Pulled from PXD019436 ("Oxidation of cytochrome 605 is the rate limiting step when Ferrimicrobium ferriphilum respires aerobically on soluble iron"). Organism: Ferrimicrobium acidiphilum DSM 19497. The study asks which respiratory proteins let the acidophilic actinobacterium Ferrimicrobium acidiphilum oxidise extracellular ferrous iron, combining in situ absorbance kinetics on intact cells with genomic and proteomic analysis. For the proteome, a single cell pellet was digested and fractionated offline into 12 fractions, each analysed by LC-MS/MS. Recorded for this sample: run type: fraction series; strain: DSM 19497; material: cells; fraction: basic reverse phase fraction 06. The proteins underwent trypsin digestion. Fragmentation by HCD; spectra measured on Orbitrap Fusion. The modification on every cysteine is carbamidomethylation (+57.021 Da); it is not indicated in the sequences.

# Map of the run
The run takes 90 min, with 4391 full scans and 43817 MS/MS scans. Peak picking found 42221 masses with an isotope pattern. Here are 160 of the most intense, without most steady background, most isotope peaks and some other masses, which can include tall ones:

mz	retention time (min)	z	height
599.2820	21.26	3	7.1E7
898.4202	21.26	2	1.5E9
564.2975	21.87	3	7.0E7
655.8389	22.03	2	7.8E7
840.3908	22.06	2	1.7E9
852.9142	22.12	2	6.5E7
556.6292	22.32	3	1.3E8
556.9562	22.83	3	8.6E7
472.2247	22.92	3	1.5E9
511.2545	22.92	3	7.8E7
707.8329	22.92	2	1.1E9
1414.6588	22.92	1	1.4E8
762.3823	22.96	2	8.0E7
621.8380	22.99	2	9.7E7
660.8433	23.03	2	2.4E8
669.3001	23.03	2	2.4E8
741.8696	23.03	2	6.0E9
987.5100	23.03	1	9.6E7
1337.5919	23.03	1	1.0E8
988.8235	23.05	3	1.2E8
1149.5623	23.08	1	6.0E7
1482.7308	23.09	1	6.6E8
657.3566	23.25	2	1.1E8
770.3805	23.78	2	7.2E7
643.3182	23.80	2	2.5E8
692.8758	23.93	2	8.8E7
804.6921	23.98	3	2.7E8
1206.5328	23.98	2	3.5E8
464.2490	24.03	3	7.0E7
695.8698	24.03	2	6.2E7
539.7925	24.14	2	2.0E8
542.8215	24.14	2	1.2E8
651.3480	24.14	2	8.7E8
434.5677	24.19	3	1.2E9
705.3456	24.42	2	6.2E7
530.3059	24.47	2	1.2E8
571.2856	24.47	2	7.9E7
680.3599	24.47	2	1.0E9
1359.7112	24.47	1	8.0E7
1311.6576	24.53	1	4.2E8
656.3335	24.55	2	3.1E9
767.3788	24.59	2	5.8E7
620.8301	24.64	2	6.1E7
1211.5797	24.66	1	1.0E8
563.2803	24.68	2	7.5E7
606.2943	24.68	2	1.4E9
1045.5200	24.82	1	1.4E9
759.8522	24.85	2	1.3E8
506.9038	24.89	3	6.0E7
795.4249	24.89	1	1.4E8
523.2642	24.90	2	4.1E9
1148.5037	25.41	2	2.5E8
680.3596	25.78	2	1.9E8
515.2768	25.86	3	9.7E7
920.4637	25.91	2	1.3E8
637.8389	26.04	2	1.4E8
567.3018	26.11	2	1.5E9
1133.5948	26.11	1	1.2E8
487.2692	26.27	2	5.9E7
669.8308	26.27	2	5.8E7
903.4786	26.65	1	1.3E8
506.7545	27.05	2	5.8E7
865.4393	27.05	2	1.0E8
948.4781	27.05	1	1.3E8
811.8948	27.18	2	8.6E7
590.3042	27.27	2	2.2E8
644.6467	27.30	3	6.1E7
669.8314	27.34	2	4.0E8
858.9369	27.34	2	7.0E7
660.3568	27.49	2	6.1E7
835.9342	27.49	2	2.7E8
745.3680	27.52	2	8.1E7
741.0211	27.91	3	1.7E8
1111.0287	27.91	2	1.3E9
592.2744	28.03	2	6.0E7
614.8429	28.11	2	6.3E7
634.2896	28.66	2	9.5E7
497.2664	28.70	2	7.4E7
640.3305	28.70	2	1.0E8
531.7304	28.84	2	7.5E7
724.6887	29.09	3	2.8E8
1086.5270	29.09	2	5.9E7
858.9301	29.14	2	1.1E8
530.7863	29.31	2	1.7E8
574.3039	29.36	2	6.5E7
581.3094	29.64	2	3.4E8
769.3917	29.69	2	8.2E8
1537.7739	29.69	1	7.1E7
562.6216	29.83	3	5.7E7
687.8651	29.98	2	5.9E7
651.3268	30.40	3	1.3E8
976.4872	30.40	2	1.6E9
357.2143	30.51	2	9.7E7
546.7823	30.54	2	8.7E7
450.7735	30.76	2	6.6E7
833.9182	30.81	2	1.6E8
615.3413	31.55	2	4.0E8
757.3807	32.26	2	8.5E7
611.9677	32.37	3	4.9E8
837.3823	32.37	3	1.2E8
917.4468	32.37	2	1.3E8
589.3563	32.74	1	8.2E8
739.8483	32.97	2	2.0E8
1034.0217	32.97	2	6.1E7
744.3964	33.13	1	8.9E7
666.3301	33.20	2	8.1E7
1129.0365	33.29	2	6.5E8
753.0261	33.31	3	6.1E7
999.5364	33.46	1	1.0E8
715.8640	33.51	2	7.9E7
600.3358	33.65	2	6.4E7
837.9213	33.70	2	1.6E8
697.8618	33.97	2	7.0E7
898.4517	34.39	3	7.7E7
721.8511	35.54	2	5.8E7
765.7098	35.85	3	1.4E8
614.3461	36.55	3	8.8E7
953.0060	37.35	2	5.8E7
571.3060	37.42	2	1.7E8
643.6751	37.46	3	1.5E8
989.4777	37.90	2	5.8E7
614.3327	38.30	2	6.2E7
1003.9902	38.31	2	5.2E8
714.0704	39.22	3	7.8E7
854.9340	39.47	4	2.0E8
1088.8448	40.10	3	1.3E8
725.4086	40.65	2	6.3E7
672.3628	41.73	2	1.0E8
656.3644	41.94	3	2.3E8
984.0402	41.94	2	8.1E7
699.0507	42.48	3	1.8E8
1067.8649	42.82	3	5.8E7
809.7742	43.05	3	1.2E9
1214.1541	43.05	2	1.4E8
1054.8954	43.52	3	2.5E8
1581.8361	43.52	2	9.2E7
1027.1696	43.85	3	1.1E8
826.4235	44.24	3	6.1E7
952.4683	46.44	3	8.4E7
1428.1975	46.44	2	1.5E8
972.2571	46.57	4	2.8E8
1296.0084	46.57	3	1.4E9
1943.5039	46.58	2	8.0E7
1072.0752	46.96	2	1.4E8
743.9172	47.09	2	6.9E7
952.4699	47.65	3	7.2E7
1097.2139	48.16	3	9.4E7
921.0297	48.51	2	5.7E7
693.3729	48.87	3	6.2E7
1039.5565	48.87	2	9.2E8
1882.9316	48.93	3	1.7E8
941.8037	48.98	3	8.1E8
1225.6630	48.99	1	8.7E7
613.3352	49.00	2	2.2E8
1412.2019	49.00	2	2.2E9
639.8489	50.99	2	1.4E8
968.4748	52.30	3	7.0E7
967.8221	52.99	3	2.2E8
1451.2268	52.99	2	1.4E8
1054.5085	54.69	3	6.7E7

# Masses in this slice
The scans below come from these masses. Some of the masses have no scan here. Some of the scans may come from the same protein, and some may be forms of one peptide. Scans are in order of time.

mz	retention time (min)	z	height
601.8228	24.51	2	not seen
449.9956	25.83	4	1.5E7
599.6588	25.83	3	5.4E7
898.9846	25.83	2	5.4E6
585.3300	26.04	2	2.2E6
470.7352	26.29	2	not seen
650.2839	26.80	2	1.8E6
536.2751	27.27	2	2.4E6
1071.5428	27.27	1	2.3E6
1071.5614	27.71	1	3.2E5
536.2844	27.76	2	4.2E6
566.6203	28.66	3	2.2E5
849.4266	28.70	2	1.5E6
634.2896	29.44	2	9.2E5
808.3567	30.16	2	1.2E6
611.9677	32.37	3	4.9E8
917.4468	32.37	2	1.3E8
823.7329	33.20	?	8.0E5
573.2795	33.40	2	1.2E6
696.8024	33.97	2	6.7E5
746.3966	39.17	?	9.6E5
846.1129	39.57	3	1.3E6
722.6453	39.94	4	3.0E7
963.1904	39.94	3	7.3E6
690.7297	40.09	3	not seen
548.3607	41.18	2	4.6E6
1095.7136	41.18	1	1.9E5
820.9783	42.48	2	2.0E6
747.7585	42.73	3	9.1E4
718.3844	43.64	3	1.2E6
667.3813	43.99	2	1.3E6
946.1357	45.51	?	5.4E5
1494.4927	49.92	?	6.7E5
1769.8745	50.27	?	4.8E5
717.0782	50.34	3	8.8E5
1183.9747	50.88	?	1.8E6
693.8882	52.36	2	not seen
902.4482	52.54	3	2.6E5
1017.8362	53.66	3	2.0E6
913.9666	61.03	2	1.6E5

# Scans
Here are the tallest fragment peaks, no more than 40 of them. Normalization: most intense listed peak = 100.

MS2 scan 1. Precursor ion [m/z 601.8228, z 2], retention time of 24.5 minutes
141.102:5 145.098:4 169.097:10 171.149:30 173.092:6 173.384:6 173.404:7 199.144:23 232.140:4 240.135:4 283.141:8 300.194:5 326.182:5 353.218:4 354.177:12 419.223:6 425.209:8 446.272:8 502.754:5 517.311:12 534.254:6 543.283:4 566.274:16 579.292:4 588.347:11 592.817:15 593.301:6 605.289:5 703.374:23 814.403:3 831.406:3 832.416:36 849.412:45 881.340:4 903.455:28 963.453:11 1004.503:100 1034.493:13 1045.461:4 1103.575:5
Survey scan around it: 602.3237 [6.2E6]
Peak identities: y2 +GR = 232.140, y4 +TL = 446.272, y5 +A = 517.311, y6 +A = 588.347, y7 +D = 703.374, y8 +E = 832.416, y9 +A = 903.455, y10 +T = 1004.503, y10++ = 502.754, y11 +V = 1103.575, b2 +VV = 199.144, b3 +T = 300.194, y8-H2O = 814.403, y11-H2O++ = 543.283, b4-H2O = 353.218, a2 = 171.149, parent-H2O++ = 592.817, internal-TA-CO = 145.098, internal-TA = 173.092
Shortlist:
* VVTAEDAATLGR (prob. 0.99)

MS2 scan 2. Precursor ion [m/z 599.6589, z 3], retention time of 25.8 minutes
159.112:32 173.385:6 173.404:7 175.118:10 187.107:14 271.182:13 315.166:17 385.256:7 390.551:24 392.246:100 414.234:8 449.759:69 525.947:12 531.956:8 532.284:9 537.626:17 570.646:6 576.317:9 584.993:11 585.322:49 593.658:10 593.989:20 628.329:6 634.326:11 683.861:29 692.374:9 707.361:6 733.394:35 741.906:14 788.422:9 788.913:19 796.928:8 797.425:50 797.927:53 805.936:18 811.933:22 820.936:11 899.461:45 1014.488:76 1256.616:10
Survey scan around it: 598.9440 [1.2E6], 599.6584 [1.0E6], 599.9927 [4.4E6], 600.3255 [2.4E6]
Peak identities: y1 +R = 175.118, y3 +PL = 385.256, y4++ +R = 271.182, y6++ +LE = 392.246, y7++ +D = 449.759, y9++ +RD = 585.322, y11++ +VD = 692.374, y12++ +V = 741.906, y13++ +Q = 805.936, y13+++ = 537.626, y14+++ +V = 570.646, b2 +SV = 187.107, b3 +Q = 315.166, b4 +V = 414.234, b6 +VD = 628.329, b8 +RD = 899.461, b9 +D = 1014.488, b11 +LE = 1256.616, b14++ +RPL = 811.933, y9-H2O++ = 576.317, y10-NH3++ = 634.326, y11-NH3++ = 683.861, y12-NH3++ = 733.394, y13-H2O++ = 796.928, y13-NH3++ = 797.425, a2 = 159.112, parent-H2O+++ = 593.658, parent-NH3+++ = 593.989, y13-NH3++ isotope = 797.927
Shortlist:
* SVQVVDRDDLERPLR (prob. 0.99)

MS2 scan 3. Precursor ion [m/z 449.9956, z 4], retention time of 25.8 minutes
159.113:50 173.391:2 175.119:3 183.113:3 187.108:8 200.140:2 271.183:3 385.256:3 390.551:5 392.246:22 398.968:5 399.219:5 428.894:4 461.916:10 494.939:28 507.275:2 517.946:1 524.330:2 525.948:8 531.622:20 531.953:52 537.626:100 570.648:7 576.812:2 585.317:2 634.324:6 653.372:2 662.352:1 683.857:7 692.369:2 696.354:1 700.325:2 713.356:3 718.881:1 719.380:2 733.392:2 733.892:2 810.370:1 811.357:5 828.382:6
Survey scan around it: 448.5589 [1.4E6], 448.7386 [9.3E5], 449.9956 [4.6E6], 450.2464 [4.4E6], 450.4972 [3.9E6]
Same neutral mass as scan 2, at another charge and at about the same time. Shared peaks include that scan's b2, y1, y3, y4++, y6++, y11++, y13+++ and y14+++.
Peak identities: y1 +R = 175.119, y3 +PL = 385.256, y4++ +R = 271.183, y6++ +LE = 392.246, y8++ +DD = 507.275, y9+++ +R = 390.551, y10+++ +D = 428.894, y11++ +V = 692.369, y11+++ = 461.916, y12+++ +V = 494.939, y13+++ +Q = 537.626, y14+++ +V = 570.648, b2 +SV = 187.108, y4-NH3 = 524.330, y5-NH3 = 653.372, y9-NH3++ = 576.812, y10-NH3++ = 634.324, y11-NH3++ = 683.857, y12-NH3++ = 733.392, a2 = 159.113, y12-NH3++ isotope = 733.892
Shortlist:
* SVQVVDRDDLERPLR (prob. 0.99)

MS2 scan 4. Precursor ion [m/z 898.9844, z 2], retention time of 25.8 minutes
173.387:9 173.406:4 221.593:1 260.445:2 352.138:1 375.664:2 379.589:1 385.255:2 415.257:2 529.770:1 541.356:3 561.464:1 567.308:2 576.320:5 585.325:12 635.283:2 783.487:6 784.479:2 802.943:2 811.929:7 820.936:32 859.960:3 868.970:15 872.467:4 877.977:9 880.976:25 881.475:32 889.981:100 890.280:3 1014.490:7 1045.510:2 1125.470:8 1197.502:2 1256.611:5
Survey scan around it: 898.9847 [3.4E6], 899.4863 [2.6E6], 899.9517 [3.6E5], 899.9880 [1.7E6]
Same neutral mass as scan 2, at another charge and at about the same time. The peaks in common include scan 2's b9, b11, b14++, y3 and y9++.
Peak identities: y3 +PLR = 385.255, y4 +R = 541.356, y6 +LE = 783.487, y9++ +RDD = 585.325, b9 = 1014.490, b11 +LE = 1256.611, b14++ +RPL = 811.929, y7-NH3 = 881.475, y9-H2O++ = 576.320, parent-H2O++ = 889.981
Shortlist:
* SVQVVDRDDLERPLR (prob. 0.90)

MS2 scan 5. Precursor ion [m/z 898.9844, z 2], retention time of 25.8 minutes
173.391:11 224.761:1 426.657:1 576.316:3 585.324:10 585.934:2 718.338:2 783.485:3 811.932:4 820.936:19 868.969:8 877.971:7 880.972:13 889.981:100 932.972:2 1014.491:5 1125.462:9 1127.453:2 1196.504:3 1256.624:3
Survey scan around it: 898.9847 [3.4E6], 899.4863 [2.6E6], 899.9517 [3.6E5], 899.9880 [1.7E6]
Same precursor as scan 4 and at about the same time. Recurring here: that scan's b9, b11, b14++, y6 and y9++.
Peak identities: y6 = 783.485, y9++ +RDD = 585.324, b9 = 1014.491, b11 +LE = 1256.624, b14++ +RPL = 811.932, y9-H2O++ = 576.316, parent-H2O++ = 889.981
Shortlist:
* SVQVVDRDDLERPLR (prob. 0.90)

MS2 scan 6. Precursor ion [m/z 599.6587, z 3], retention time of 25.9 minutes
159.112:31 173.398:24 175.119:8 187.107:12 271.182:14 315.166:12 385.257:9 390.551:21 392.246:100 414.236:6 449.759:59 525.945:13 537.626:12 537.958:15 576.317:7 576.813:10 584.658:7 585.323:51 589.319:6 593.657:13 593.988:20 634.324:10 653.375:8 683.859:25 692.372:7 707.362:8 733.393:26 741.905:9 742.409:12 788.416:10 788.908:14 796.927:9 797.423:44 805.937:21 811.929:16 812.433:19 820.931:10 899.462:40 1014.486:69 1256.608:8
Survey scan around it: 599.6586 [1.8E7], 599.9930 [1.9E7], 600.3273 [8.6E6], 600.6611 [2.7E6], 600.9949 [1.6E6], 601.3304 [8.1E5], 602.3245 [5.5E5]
Same neutral mass as scan 4, at another charge and at about the same time. The peaks in common include that scan's b9, b11, b14++, y3 and y9++.
Peak identities: y1 +R = 175.119, y3 +PL = 385.257, y4++ +R = 271.182, y6++ +LE = 392.246, y7++ +D = 449.759, y9++ +RD = 585.323, y11++ +VD = 692.372, y12++ +V = 741.905, y13++ +Q = 805.937, y13+++ = 537.626, b2 +SV = 187.107, b3 +Q = 315.166, b4 +V = 414.236, b8 = 899.462, b9 +D = 1014.486, b11 +LE = 1256.608, b14++ +RPL = 811.929, y5-NH3 = 653.375, y9-H2O++ = 576.317, y9-NH3++ = 576.813, y10-NH3++ = 634.324, y11-NH3++ = 683.859, y12-NH3++ = 733.393, y13-H2O++ = 796.927, y13-NH3++ = 797.423, a2 = 159.112, parent-H2O+++ = 593.657, parent-NH3+++ = 593.988, y13+++ isotope = 537.958, y12++ isotope = 742.409, b14++ isotope = 812.433
Shortlist:
* SVQVVDRDDLERPLR (prob. 0.99)

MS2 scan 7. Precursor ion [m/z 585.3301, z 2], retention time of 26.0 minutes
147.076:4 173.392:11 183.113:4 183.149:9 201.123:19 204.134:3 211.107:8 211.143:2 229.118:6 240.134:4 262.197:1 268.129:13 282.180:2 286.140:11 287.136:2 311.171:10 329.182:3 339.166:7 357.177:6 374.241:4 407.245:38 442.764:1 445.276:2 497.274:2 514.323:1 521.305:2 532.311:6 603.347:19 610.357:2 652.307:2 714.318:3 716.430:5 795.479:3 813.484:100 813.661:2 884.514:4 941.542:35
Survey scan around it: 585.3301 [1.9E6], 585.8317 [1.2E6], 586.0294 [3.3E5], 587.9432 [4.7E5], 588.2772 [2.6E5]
Peak identities: y2 +GK = 204.134, y4 +GI = 374.241, y5 +A = 445.276, y6 +S = 532.311, y7 +A = 603.347, y8 +I = 716.430, y9 +P = 813.484, y9++ = 407.245, y10 +A = 884.514, y10++ = 442.764, y11 +G = 941.542, b2 +EV = 229.118, b3 +G = 286.140, b4 +A = 357.177, y9-H2O = 795.479, b2-H2O = 211.107, b3-H2O = 268.129, b4-H2O = 339.166, a2 = 201.123, a4 = 329.182, internal-PI-CO = 183.149, internal-PI = 211.143, internal-API = 282.180, internal-ASAG = 287.136, internal-PIASAG = 497.274
Shortlist:
* EVGAPIASAGIGK (prob. 0.99)

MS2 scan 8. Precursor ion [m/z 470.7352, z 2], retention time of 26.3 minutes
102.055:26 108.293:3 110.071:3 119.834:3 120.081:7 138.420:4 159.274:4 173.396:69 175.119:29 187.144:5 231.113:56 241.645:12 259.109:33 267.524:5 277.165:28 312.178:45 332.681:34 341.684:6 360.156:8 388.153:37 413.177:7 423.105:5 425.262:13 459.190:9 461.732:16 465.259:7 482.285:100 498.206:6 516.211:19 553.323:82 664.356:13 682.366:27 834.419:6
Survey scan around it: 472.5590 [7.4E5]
Peak identities: y1 +R = 175.119, y2 +H = 312.178, y3 +L = 425.262, y4 +G = 482.285, y4++ = 241.645, y5 +A = 553.323, y5++ = 277.165, y6 +E = 682.366, y6++ = 341.684, b2 +(-17.03)-QF = 259.109, b3 +E = 388.153, b4 +A = 459.190, b5 +G = 516.211, y4-NH3 = 465.259, y6-H2O = 664.356, y6-H2O++ = 332.681, b5-H2O = 498.206, a2 = 231.113, a3 = 360.156, parent-H2O++ = 461.732, Imm-E = 102.055, Imm-H = 110.071, Imm-F = 120.081
Shortlist:
* (-17.03)-QFEAGLHR (prob. 0.99)

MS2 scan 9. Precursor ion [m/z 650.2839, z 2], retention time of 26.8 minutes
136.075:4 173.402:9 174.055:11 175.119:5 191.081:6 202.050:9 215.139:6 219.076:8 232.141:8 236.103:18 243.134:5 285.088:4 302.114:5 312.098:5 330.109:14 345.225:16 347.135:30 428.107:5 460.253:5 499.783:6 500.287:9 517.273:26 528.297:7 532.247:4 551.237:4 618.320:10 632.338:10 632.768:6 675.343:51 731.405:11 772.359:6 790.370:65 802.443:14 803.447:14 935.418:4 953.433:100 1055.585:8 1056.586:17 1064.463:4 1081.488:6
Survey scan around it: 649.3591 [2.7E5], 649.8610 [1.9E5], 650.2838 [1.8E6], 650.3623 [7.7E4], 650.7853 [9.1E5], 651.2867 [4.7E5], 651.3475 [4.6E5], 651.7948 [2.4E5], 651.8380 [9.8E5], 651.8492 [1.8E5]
Peak identities: y1 +R = 175.119, y2 +G = 232.141, y3 +L = 345.225, y4 +D = 460.253, y5 +G = 517.273, y6 +T = 618.320, y7 +G = 675.343, y8 +D = 790.370, y9 +Y = 953.433, y10 +Q = 1081.488, b2 +W(+31.99)Q = 347.135, y8-H2O = 772.359, y9-H2O = 935.418, y10-NH3 = 1064.463, y10-H2O++ = 532.247, b2-NH3 = 330.109, a1 = 191.081, Imm-Y = 136.075
Shortlist:
* W(+31.99)QYDGTGDLGR (prob. 0.90)

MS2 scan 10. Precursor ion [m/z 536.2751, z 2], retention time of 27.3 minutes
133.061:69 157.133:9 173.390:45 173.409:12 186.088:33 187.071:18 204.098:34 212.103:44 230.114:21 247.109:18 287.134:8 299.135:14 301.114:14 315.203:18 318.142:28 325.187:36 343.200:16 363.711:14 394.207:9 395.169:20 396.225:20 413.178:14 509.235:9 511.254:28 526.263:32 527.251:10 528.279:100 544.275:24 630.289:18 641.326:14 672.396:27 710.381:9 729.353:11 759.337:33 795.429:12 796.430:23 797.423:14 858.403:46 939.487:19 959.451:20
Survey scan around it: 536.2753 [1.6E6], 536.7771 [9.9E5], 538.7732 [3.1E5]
Peak identities: y1 +N = 133.061, y2 +A = 204.098, y3 +N = 318.142, y5 +PI = 528.279, y7 +SN = 729.353, b3 +ASA = 230.114, b4 +L = 343.200, b6 +SN = 544.275, b7 +P = 641.326, b10 +INA = 939.487, y2-H2O = 186.088, y2-NH3 = 187.071, y3-NH3 = 301.114, y5-NH3 = 511.254, b3-H2O = 212.103, b4-H2O = 325.187, b6-H2O = 526.263, b6-NH3 = 527.251, a4 = 315.203, internal-SNP = 299.135, internal-PINA = 396.225
Shortlist:
* ASALSNPINAN (prob. 0.99)

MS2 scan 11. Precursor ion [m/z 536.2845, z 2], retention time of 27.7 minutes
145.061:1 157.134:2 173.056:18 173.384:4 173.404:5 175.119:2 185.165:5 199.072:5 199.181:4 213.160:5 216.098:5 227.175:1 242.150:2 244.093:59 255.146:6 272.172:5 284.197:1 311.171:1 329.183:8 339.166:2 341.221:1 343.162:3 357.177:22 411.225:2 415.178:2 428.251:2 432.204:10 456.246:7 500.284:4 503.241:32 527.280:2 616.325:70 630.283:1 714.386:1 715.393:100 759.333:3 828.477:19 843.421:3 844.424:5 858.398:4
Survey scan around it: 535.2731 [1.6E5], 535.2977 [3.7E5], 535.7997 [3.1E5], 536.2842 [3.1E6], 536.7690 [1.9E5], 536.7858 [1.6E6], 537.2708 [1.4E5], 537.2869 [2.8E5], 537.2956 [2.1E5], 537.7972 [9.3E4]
Peak identities: y1 +R = 175.119, y2 +P = 272.172, y3 +C = 432.204, y4 +A = 503.241, y5 +L = 616.325, y6 +V = 715.393, y7 +I = 828.477, b2 +DG = 173.056, b3 +A = 244.093, b4 +I = 357.177, b5 +V = 456.246, y2-NH3 = 255.146, y3-NH3 = 415.178, b4-H2O = 339.166, a2 = 145.061, a3 = 216.098, a4 = 329.183, a5 = 428.251, parent-H2O++ = 527.280, internal-IV-CO = 185.165, internal-IV = 213.160, internal-GAI = 242.150, internal-AIV = 284.197, internal-GAIV = 341.221
Shortlist:
* DGAIVLACPR (prob. 0.99)

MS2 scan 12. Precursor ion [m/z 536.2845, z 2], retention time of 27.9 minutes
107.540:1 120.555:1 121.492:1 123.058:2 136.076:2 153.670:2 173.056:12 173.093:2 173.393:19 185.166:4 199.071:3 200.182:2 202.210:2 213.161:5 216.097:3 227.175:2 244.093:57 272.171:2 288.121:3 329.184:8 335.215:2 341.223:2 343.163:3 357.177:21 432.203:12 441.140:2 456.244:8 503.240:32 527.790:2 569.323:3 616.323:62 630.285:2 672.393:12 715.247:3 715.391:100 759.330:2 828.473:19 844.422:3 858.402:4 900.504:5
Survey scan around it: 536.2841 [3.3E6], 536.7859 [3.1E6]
Same precursor as scan 11 and at about the same time. Recurring here: that scan's b4, b5, y2, y3, y4, y5, y6 and y7.
Peak identities: y2 +PR = 272.171, y3 +C = 432.203, y4 +A = 503.240, y5 +L = 616.323, y6 +V = 715.391, y7 +I = 828.473, b2 +DG = 173.056, b3 +A = 244.093, b4 +I = 357.177, b5 +V = 456.244, b6 +L = 569.323, a3 = 216.097, a4 = 329.184, internal-IV-CO = 185.166, internal-IV = 213.161
Shortlist:
* DGAIVLACPR (prob. 0.99)

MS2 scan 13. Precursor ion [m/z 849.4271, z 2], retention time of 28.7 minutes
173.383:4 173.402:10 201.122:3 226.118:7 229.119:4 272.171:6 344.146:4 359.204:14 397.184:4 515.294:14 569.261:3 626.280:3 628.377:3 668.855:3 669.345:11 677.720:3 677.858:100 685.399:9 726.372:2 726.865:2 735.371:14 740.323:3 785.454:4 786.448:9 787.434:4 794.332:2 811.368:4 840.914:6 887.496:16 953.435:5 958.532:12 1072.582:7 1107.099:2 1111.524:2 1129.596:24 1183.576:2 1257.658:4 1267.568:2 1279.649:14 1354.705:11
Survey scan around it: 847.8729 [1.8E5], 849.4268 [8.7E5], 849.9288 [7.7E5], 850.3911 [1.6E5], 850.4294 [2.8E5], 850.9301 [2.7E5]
Peak identities: y2 +PR = 272.171, y3 +S = 359.204, y5 +GV = 515.294, y6 +L = 628.377, y7 +G = 685.399, y8 +T = 786.448, y9 +T = 887.496, y10 +A = 958.532, y11 +N = 1072.582, y12 +G = 1129.596, y13 +Q = 1257.658, y14 +P = 1354.705, y14++ = 677.858, y15++ +D = 735.371, b2 +DL = 229.119, b3 +D = 344.146, b5 +PQ = 569.261, b6 +G = 626.280, b7 +N = 740.323, b8 +A = 811.368, y14-H2O++ = 668.855, y14-NH3++ = 669.345, y15-H2O++ = 726.372, y15-NH3++ = 726.865, b8-NH3 = 794.332, a2 = 201.122, parent-NH3++ = 840.914, internal-PQ = 226.118, internal-PQGN = 397.184
Shortlist:
* DLDPQGNATTGLGVSPR (prob. 0.99)

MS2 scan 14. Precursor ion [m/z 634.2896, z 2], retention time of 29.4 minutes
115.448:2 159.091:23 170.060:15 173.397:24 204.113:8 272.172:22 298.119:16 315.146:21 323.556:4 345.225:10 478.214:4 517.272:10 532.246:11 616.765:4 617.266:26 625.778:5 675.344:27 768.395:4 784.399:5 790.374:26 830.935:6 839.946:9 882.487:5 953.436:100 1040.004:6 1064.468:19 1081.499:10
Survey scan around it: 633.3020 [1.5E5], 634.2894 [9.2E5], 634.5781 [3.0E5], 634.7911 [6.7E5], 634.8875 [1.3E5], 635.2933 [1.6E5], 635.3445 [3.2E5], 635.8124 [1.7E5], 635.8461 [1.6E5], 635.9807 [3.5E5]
Compared with scan 9, this peptide measures about 31.99 Da lighter. Shared peaks include scan 9's y3, y5, y7, y8, y9 and y10. Moved by the same mass: scan 9's b2 to 315.146.
Peak identities: y3 +LGR = 345.225, y5 +GD = 517.272, y7 +GT = 675.344, y8 +D = 790.374, y9 +Y = 953.436, y10 +Q = 1081.499, b2 +WQ = 315.146, b3 +Y = 478.214, y10-NH3 = 1064.468, y10-H2O++ = 532.246, b2-NH3 = 298.119, parent-NH3++ = 625.778, Imm-W = 159.091
Shortlist:
* WQYDGTGDLGR (prob. 0.99)

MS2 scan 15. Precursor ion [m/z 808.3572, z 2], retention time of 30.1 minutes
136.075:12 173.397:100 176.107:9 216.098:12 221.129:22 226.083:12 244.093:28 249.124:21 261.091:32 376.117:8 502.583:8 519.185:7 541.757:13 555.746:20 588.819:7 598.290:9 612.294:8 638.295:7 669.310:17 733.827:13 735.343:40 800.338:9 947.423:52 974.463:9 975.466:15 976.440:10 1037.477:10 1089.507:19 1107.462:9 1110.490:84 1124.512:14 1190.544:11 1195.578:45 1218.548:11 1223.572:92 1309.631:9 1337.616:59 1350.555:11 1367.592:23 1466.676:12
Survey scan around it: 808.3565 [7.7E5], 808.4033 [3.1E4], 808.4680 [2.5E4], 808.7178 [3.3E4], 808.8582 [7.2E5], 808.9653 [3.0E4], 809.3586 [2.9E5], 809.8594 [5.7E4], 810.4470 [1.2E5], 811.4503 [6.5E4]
Peak identities: y8 = 1037.477, y9 +S = 1124.512, y11 +DQ = 1367.592, b2 +FT = 249.124, b6 = 735.343, b8 +PD = 947.423, b9 +Y = 1110.490, b9++ = 555.746, b10 +I = 1223.572, b10++ = 612.294, b11 +N = 1337.616, b11++ = 669.310, b12++ +E = 733.827, y2-H2O = 261.091, y3-NH3 = 376.117, y11-NH3 = 1350.555, a2 = 221.129, a10 = 1195.578, internal-QS = 216.098, internal-DQ = 244.093, Imm-Y = 136.075
Shortlist:
* FTDQSRPDYINEM (prob. 0.99)

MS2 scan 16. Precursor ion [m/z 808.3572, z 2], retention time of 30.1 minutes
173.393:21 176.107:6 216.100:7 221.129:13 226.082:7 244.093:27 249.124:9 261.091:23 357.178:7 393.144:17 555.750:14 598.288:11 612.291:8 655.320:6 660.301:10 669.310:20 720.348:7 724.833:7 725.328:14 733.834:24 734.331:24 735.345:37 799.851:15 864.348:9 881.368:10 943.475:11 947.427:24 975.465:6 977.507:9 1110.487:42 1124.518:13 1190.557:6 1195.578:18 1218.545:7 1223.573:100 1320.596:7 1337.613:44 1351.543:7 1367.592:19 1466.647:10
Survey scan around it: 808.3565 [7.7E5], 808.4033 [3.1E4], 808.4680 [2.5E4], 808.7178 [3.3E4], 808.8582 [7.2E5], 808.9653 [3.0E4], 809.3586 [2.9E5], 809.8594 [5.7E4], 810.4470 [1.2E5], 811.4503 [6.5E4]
The same precursor as scan 15 and at about the same time. Recurring here: scan 15's b9++, b10, b10++, b11, b11++, b12++, y9 and y11.
Peak identities: y3 +NEM = 393.144, y7 = 881.368, y9 +SR = 1124.518, y11 +DQ = 1367.592, b2 +FT = 249.124, b6 = 735.345, b8 +PD = 947.427, b9 +Y = 1110.487, b9++ = 555.750, b10 +I = 1223.573, b10++ = 612.291, b11 +N = 1337.613, b11++ = 669.310, b12 +E = 1466.647, b12++ = 733.834, y2-H2O = 261.091, y7-NH3 = 864.348, b11-NH3 = 1320.596, b11-H2O++ = 660.301, b12-H2O++ = 724.833, b12-NH3++ = 725.328, a2 = 221.129, a10 = 1195.578, parent-NH3++ = 799.851, internal-QS = 216.100, internal-DQ = 244.093, internal-INE = 357.178, b12++ isotope = 734.331
Shortlist:
* FTDQSRPDYINEM (prob. 0.99)

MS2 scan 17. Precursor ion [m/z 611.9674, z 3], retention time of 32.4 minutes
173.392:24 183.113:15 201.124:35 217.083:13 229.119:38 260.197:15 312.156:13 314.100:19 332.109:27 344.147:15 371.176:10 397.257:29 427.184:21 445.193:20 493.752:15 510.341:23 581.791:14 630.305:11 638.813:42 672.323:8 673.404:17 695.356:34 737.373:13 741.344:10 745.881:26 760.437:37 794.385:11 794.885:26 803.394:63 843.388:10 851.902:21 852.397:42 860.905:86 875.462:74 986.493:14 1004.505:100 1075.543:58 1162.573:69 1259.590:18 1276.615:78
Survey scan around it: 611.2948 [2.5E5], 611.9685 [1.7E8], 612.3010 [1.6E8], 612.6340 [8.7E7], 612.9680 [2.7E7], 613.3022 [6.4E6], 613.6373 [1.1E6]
Peak identities: y2 +LK = 260.197, y3 +H = 397.257, y4 +L = 510.341, y5 +Y = 673.404, y6 +S = 760.437, y7 +D = 875.462, y8 +E = 1004.505, y9 +A = 1075.543, y10 +S = 1162.573, y10++ = 581.791, y11 +N = 1276.615, y11++ = 638.813, y12++ +L = 695.356, y13++ +T = 745.881, y14++ +D = 803.394, y15++ +D = 860.905, b2 +ID = 229.119, b3 +D = 344.147, b4 +T = 445.193, b6 +LN = 672.323, y8-H2O = 986.493, y8-H2O++ = 493.752, y11-NH3 = 1259.590, y11-NH3++ = 630.305, y13-NH3++ = 737.373, y14-H2O++ = 794.385, y14-NH3++ = 794.885, y15-H2O++ = 851.902, y15-NH3++ = 852.397, b4-H2O = 427.184, b7-H2O = 741.344, a2 = 201.124, internal-DT = 217.083, internal-DDT-H2O = 314.100, internal-DDT = 332.109
Shortlist:
* IDDTLNSAEDSYLHLK (prob. 0.99)

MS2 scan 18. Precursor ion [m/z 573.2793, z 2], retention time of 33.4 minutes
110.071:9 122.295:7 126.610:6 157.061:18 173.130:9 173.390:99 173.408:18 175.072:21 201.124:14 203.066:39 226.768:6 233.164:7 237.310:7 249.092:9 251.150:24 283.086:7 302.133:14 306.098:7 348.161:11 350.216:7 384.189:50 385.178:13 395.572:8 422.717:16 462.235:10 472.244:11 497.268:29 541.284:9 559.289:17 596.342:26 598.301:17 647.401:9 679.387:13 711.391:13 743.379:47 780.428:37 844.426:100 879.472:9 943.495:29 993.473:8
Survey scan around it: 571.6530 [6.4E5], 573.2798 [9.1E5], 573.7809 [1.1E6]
Peak identities: y3 +HLD = 384.189, y4 +L = 497.268, y5 +V = 596.342, y6 +M(+15.99) = 743.379, y7 +T = 844.426, y7++ = 422.717, y8 +V = 943.495, b2 +SD = 203.066, b3 +V = 302.133, y7-CH4SO = 780.428, a2 = 175.072, parent-CH4SO++ = 541.284, internal-VT-CO = 173.130, internal-VT = 201.124, internal-TM(+15.99) = 249.092, internal-LH = 251.150, internal-VTM(+15.99) = 348.161, Imm-H = 110.071
Shortlist:
* SDVTM(+15.99)VLHLD (prob. 0.99)

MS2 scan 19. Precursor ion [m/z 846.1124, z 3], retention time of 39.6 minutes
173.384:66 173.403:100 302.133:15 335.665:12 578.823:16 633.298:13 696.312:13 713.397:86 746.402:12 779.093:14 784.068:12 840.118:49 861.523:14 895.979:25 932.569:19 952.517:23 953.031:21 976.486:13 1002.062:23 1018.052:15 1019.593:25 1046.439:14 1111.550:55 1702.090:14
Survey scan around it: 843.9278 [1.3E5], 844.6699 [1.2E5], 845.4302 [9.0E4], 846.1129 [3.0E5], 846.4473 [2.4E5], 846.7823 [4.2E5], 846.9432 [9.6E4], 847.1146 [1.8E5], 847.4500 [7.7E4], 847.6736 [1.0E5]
Peak identities: y7 = 861.523, y8 +A = 932.569, y9 +S = 1019.593, y10++ +H = 578.823, y13++ +PAT = 713.397, y16++ +HLD = 895.979, y17++ +L = 952.517, y18++ +V = 1002.062, b3 +SDV = 302.133, b6 +TMV = 633.298, b10 = 1111.550, b18++ = 976.486, parent-H2O+++ = 840.118
Shortlist:
* SDVTMVLHLDPATHSAYLLSLPR (prob. 0.90)

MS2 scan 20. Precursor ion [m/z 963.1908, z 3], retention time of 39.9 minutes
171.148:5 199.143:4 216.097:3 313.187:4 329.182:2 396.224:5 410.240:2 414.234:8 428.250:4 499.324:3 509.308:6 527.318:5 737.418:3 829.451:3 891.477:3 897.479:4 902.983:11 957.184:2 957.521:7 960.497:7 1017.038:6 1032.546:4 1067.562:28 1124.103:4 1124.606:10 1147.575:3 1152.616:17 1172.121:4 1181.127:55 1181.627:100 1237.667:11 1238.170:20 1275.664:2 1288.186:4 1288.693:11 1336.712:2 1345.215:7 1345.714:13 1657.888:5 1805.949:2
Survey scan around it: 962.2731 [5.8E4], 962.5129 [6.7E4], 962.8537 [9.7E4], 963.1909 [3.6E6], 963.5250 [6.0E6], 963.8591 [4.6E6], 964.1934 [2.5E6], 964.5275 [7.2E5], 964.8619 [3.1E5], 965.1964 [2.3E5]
Peak identities: y9 = 1032.546, y10 +D = 1147.575, y11 +K = 1275.664, y15 = 1657.888, y15++ = 829.451, y16++ +F = 902.983, y17++ +D = 960.497, y18++ +I = 1017.038, y19++ +T = 1067.562, y20++ +I = 1124.103, y21++ +G = 1152.616, y22++ +G = 1181.127, y23++ +L = 1237.667, y24++ +T = 1288.186, y25++ +N = 1345.215, b2 +VV = 199.143, b3 +N = 313.187, b4 +T = 414.234, b5 +L = 527.318, y22-H2O++ = 1172.121, b4-H2O = 396.224, b5-H2O = 509.308, b8-NH3 = 737.418, a2 = 171.148, a5 = 499.324, parent-H2O+++ = 957.184, parent-NH3+++ = 957.521, internal-NT = 216.097, internal-NTL = 329.182, internal-VNTL = 428.250, y20++ isotope = 1124.606, y22++ isotope = 1181.627, y23++ isotope = 1238.170, y24++ isotope = 1288.693, y25++ isotope = 1345.714
Shortlist:
* VVNTLGGITIDFPTALKDHYSGLNITK (prob. 0.99)

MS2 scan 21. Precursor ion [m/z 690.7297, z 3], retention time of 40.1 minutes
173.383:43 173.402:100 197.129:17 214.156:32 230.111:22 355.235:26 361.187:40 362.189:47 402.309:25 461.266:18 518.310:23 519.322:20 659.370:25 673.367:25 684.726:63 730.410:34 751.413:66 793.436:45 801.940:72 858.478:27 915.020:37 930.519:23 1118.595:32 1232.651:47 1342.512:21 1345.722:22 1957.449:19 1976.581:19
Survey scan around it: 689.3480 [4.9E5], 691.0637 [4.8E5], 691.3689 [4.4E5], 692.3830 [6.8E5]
Peak identities: y5 = 659.370, y6 +A = 730.410, y8 +SI = 930.519, y10 +TS = 1118.595, y11 +N = 1232.651, y12 +L = 1345.722, y12++ = 673.367, y14++ +GV = 751.413, y15++ +T = 801.940, y16++ +I = 858.478, y17++ +L = 915.020, b3 +QLL = 355.235, a2 = 214.156, parent-H2O+++ = 684.726
Shortlist:
* QLLITGVLNTSSIAYHIAR (prob. 0.99)

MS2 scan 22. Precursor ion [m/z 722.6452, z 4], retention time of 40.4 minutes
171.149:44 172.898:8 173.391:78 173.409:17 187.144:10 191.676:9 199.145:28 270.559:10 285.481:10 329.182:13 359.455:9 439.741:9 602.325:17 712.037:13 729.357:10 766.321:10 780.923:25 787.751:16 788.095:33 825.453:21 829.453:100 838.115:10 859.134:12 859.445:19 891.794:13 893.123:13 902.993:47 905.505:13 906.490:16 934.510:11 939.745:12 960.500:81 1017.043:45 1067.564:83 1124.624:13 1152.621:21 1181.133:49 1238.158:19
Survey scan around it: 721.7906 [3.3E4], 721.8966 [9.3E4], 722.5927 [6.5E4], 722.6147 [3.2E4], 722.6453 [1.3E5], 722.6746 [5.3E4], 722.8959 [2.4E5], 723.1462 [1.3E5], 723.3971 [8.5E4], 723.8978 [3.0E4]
Same neutral mass as scan 20, at another charge and at about the same time. The peaks in common include scan 20's b2, y15++, y16++, y17++, y18++, y19++, y21++ and y22++.
Peak identities: y14++ = 780.923, y15++ +P = 829.453, y16++ +F = 902.993, y16+++ = 602.325, y17++ +D = 960.500, y18++ +I = 1017.043, y19++ +T = 1067.564, y19+++ = 712.037, y21++ +GI = 1152.621, y22++ +G = 1181.133, y22+++ = 787.751, y23+++ +L = 825.453, y24+++ +T = 859.134, b2 +VV = 199.145, y8-NH3++ = 439.741, a2 = 171.149, internal-NTL = 329.182
Shortlist:
* VVNTLGGITIDFPTALKDHYSGLNITK (prob. 0.90)

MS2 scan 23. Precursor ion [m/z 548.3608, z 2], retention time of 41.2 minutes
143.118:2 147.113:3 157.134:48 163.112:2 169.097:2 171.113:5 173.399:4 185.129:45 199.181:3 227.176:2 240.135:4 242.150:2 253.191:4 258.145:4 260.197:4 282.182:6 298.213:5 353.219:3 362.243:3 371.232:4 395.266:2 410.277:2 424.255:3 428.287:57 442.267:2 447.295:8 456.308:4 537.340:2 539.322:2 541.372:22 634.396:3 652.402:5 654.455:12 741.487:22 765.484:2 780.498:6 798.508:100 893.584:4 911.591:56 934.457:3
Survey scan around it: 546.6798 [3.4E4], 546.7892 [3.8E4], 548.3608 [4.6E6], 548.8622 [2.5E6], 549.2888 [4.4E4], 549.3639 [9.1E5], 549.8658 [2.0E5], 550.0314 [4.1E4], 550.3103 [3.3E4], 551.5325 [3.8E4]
Peak identities: y1 +K = 147.113, y2 +L = 260.197, y4 +PA = 428.287, y5 +L = 541.372, y6 +I = 654.455, y7 +S = 741.487, y8 +G = 798.508, y9 +L = 911.591, b2 +AL = 185.129, b3 +L = 298.213, b5 +GS = 442.267, b8 +ILP = 765.484, y4-H2O = 410.277, y7-H2O++ = 362.243, y8-H2O = 780.498, y9-H2O = 893.584, y9-H2O++ = 447.295, b5-H2O = 424.255, b6-H2O = 537.340, a2 = 157.134, internal-LG-CO = 143.118, internal-PA = 169.097, internal-LG = 171.113, internal-LL-CO = 199.181, internal-LL = 227.176, internal-LGS-H2O = 240.135, internal-LGS = 258.145, internal-LPA = 282.182, internal-LLGS = 371.232, internal-ILPA = 395.266
Shortlist:
* ALLGSILPALK (prob. 0.99)

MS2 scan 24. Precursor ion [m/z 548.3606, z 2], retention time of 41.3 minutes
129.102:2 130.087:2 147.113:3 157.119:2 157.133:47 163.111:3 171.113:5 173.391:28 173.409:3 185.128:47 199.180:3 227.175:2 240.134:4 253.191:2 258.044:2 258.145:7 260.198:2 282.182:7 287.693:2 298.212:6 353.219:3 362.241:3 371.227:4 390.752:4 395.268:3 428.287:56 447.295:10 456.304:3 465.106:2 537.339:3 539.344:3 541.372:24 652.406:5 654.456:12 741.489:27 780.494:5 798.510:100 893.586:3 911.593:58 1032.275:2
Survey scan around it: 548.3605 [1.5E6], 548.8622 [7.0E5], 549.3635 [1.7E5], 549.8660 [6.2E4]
The same precursor as scan 23 and at about the same time. Shared peaks include that scan's y1, y2, y4, y5, y6, y7, y8 and y9.
Peak identities: y1 +K = 147.113, y2 +L = 260.198, y4 +PA = 428.287, y5 +L = 541.372, y6 +I = 654.456, y7 +S = 741.489, y8 +G = 798.510, y9 +L = 911.593, y9++ = 456.304, b2 +AL = 185.128, b3 +L = 298.212, y1-H2O = 129.102, y1-NH3 = 130.087, y7-H2O++ = 362.241, y8-H2O = 780.494, y8-H2O++ = 390.752, y9-H2O = 893.586, y9-H2O++ = 447.295, b6-H2O = 537.339, a2 = 157.133, internal-LG = 171.113, internal-LL-CO = 199.180, internal-LL = 227.175, internal-LGS-H2O = 240.134, internal-LGS = 258.145, internal-LPA = 282.182, internal-LLGS = 371.227, internal-ILPA = 395.268
Shortlist:
* ALLGSILPALK (prob. 0.99)

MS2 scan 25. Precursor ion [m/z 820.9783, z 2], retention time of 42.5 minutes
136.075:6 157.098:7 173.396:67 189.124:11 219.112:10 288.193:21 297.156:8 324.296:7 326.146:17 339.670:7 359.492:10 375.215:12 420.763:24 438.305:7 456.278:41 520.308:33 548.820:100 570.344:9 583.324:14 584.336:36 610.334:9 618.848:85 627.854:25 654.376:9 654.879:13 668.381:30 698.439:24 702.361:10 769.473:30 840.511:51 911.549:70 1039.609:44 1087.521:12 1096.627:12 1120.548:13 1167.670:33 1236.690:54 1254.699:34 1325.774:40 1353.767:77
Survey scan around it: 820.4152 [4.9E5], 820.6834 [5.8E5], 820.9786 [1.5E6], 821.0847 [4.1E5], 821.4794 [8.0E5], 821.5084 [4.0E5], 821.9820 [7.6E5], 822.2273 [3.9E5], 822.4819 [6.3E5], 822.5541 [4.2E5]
Peak identities: y2 +GL = 189.124, y3 +V = 288.193, b2 +AF = 219.112, b3 +R = 375.215, b6 +PLL = 698.439, b7 +A = 769.473, b8 +A = 840.511, b8++ = 420.763, b9 +A = 911.549, b9++ = 456.278, b10 +Q = 1039.609, b10++ = 520.308, b11 +G = 1096.627, b11++ = 548.820, b12 +A = 1167.670, b12++ = 584.336, b13 +S = 1254.699, b13++ = 627.854, b14 +V = 1353.767, b13-H2O = 1236.690, b13-H2O++ = 618.848, b14-H2O++ = 668.381, a14 = 1325.774, internal-VG = 157.098
Shortlist:
* AFRPLLAAAQGASVVGL (prob. 0.99)

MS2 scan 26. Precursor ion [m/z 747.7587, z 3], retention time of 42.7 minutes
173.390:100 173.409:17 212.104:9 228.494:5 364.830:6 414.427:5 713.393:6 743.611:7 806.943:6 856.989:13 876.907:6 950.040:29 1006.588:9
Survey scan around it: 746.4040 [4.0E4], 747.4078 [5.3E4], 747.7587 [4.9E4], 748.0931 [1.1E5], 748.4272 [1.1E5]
Peak identities: y16++ = 856.989, y18++ +SV = 950.040, y19++ +I = 1006.588, b3-H2O = 212.104
Shortlist:
* ASAISVTVLNVIEGPVFRPGSK (prob. 0.60)

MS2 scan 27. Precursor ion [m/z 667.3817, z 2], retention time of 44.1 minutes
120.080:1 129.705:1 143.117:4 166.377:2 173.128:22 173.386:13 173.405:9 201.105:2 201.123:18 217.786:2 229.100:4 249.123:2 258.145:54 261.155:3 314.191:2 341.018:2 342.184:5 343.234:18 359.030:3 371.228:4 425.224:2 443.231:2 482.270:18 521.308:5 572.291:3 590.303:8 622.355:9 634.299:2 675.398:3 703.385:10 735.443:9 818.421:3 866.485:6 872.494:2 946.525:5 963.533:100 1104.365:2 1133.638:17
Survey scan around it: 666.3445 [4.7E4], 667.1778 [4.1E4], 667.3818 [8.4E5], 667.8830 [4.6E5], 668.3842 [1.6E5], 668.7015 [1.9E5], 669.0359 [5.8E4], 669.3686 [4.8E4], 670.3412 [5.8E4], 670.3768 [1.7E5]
Peak identities: y2 +NK = 261.155, y4 +FL = 521.308, y5 +T = 622.355, y6 +I = 735.443, y7 +M = 866.485, y8 +P = 963.533, y8++ = 482.270, y10 +GL = 1133.638, b2 +SL = 201.123, b3 +G = 258.145, b4 +L = 371.228, a2 = 173.128, a4 = 343.234, internal-PM-CO = 201.105, internal-PM = 229.100, internal-TF = 249.123, internal-LPM = 342.184, internal-PMIT = 443.231, internal-PMITF = 590.303, internal-PMITFL = 703.385, Imm-F = 120.080
Shortlist:
* SLGLPMITFLNK (prob. 0.99)

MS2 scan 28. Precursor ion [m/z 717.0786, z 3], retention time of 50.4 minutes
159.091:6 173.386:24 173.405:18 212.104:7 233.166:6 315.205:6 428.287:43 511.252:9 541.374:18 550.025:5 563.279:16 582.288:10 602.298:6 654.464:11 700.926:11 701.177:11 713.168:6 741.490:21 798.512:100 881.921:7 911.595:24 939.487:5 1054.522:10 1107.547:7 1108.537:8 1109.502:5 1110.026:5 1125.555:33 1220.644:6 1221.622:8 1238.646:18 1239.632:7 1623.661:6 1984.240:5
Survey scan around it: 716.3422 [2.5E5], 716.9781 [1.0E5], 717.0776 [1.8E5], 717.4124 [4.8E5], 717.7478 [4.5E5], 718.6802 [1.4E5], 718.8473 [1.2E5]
Peak identities: y4 = 428.287, y5 +L = 541.374, y6 +I = 654.464, y7 +S = 741.490, y8 +G = 798.512, y9 +L = 911.595, b10 = 939.487, b11 +N(+0.98) = 1054.522, b12 +A = 1125.555, b13 +L = 1238.646, b3-H2O = 212.104, b12-H2O = 1107.547, b12-NH3 = 1108.537, b13-H2O = 1220.644, b13-NH3 = 1221.622, internal-PINAN(+0.98) = 511.252, internal-PINAN(+0.98)A = 582.288
Shortlist:
* ASALSNPINAN(+0.98)ALLGSILPALK (prob. 0.40)
* ASALSNPIN(+0.98)ANALLGSILPALK (prob. 0.20)
* ASALSN(+0.98)PINANALLGSILPALK (prob. 0.20)

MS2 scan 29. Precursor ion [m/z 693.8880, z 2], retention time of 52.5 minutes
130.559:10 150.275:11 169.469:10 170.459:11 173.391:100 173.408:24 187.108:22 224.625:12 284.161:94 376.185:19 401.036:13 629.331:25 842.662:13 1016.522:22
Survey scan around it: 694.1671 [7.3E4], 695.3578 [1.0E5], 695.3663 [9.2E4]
Peak identities: y2 +PA = 187.108, y3 +P = 284.161, y6 +TPF = 629.331, b3 +FLD = 376.185
Shortlist:
* FLDLVGITPFPPA (prob. 0.90)

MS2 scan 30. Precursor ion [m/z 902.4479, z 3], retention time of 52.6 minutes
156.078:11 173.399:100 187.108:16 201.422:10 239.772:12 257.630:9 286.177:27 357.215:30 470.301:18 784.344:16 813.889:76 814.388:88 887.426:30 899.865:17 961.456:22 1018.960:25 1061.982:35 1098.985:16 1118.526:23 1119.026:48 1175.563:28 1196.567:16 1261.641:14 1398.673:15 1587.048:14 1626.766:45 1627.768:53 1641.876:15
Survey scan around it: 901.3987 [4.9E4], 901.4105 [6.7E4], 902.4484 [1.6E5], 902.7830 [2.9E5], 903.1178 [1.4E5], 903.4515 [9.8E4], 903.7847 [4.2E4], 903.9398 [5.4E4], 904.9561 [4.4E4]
Peak identities: y1 +H = 156.078, y7 = 784.344, y11 = 1196.567, y13 +TT = 1398.673, y15 +PM = 1626.766, y15++ = 813.889, y16++ +F = 887.426, y19++ +SDF = 1061.982, y20++ +L = 1118.526, b2 +SV = 187.108, b3 +V = 286.177, b4 +A = 357.215, b5 +L = 470.301, y15++ isotope = 814.388, y20++ isotope = 1119.026, y15 isotope = 1627.768
Shortlist:
* SVVALLSDFFPMTTGELIHVDGGYH (prob. 0.90)

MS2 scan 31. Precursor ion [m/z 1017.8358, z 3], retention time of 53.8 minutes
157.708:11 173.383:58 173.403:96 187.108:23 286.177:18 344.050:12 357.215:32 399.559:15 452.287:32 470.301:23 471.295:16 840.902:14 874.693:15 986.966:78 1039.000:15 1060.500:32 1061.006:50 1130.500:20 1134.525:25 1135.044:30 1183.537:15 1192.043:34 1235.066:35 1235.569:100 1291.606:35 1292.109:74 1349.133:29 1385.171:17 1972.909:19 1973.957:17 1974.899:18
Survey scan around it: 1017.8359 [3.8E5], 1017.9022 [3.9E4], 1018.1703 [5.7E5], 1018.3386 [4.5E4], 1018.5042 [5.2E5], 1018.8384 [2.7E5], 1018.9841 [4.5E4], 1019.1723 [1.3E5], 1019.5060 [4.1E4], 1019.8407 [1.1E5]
Against scan 30, this peptide measures about 346.16 Da heavier. Recurring here: that scan's b2, b3, b4 and b5. Shifted by that mass, divided by the ion's charge: that scan's y7 to 1130.500 (y11 here), y15 to 1972.909 (y19 here), y15++ to 986.966 (y19++ here), y16++ to 1060.500 (y20++ here), y19++ to 1235.066 (y23++ here).
Peak identities: y11 = 1130.500, y19 = 1972.909, y19++ = 986.966, y20++ +F = 1060.500, y23++ +SDF = 1235.066, y24++ +L = 1291.606, b2 +SV = 187.108, b3 +V = 286.177, b4 +A = 357.215, b5 +L = 470.301, b5-H2O = 452.287, y20++ isotope = 1061.006, y23++ isotope = 1235.569, y24++ isotope = 1292.109
Shortlist:
* SVVALLSDFFPMTTGELIHVDGGYHAFGA (prob. 0.90)

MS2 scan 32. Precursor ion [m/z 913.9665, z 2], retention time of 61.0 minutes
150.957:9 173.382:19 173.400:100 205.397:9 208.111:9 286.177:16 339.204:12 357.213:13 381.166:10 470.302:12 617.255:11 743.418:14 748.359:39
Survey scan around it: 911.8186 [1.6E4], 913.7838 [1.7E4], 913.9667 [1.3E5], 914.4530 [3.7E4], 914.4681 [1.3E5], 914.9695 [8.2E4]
Against scan 30, this peptide measures about 878.40 Da lighter. The peaks in common include that scan's b3, b4 and b5. Shifted by that mass: that scan's y15 to 748.359 (y7 here).
Peak identities: y7 = 748.359, b3 +SVV = 286.177, b4 +A = 357.213, b5 +L = 470.302, b4-H2O = 339.204
Shortlist:
* SVVALLSDFFPMTTGEL (prob. 0.90)

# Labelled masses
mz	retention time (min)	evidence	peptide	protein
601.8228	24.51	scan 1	VVTAEDAATLGR	prfC
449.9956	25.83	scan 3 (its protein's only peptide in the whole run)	SVQVVDRDDLERPLR	Polyketide cyclase / dehydrase and lipid transport (A0A0D8FYV1) (rests on one peptide)
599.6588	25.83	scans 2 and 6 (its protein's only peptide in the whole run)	SVQVVDRDDLERPLR	Polyketide cyclase / dehydrase and lipid transport (A0A0D8FYV1) (rests on one peptide)
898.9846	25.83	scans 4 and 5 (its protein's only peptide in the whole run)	SVQVVDRDDLERPLR	Polyketide cyclase / dehydrase and lipid transport (A0A0D8FYV1) (rests on one peptide)
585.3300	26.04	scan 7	EVGAPIASAGIGK	yfmJ
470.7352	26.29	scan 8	(-17.03)-QFEAGLHR	yfmJ
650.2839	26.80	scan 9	W(+31.99)QYDGTGDLGR	yvhJ
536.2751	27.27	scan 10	ASALSNPINAN	yvhJ
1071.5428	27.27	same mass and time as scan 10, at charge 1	ASALSNPINAN	yvhJ
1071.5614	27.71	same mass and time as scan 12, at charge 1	DGAIVLACPR	Baseplate J-like protein (A0A0D8FY67)
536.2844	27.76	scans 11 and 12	DGAIVLACPR	Baseplate J-like protein (A0A0D8FY67)
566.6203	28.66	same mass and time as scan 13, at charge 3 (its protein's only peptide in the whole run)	DLDPQGNATTGLGVSPR	soj (rests on one peptide)
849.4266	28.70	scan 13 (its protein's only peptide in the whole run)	DLDPQGNATTGLGVSPR	soj (rests on one peptide)
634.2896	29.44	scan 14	WQYDGTGDLGR	yvhJ
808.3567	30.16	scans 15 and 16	FTDQSRPDYINEM	pcaF2
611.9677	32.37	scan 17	IDDTLNSAEDSYLHLK	yvhJ
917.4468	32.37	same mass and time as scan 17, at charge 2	IDDTLNSAEDSYLHLK	yvhJ
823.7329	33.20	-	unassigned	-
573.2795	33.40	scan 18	SDVTM(+15.99)VLHLD	yvhJ
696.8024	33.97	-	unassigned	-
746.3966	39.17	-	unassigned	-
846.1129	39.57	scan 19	SDVTMVLHLDPATHSAYLLSLPR	yvhJ
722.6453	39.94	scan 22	VVNTLGGITIDFPTALKDHYSGLNITK	yvhJ
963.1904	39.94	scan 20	VVNTLGGITIDFPTALKDHYSGLNITK	yvhJ
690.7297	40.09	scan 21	QLLITGVLNTSSIAYHIAR	inhA
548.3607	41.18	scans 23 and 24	ALLGSILPALK	yvhJ
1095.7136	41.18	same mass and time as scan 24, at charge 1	ALLGSILPALK	yvhJ
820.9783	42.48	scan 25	AFRPLLAAAQGASVVGL	inhA
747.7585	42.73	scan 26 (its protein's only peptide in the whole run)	ASAISVTVLNVIEGPVFRPGSK (uncertain)	DSG1 of Homo sapiens, a contaminant, if the peptide is right (rests on one peptide)
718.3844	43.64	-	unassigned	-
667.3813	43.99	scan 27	SLGLPMITFLNK	prfC
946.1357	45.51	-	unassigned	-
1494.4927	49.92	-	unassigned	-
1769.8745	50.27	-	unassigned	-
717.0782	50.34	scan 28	ASALSNPINAN(+0.98)ALLGSILPALK (site uncertain)	yvhJ
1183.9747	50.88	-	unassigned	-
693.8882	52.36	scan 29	FLDLVGITPFPPA	Baseplate J-like protein (A0A0D8FY67)
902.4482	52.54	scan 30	SVVALLSDFFPMTTGELIHVDGGYH	inhA
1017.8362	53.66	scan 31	SVVALLSDFFPMTTGELIHVDGGYHAFGA	inhA
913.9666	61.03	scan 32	SVVALLSDFFPMTTGEL	inhA

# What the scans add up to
- Scans 1 and 27: 2 peptides of Peptide chain release factor 3 (prfC, A0A0D8FVX0). These scans cover residues 137-148 and 476-487 of its 535 residues.
- Scans 7 and 8: 2 peptides of Putative NADP-dependent oxidoreductase YfmJ (yfmJ, A0A0D8FYT8). These scans cover residues 63-75 and 224-231 of its 336 residues.
- Scans 9, 10, 14, 17, 18, 19, 20, 22, 23, 24 and 28: 8 peptides of Putative transcriptional regulator YvhJ (yvhJ, A0A0D8FXJ1). These scans cover residues 106-128, 144-159, 191-217, 247-257 and 274-295 of its 530 residues.
- Scans 11, 12 and 29: 2 peptides of Baseplate J-like protein (FEAC_09190, A0A0D8FY67). These scans cover residues 69-81 and 234-243 of its 649 residues.
- Scans 21, 25, 30, 31 and 32: 5 peptides of Enoyl-[acyl-carrier-protein] reductase [NADH] (inhA, A0A0D8FYU6). These scans cover residues 8-26, 129-145 and 229-257 of its 257 residues.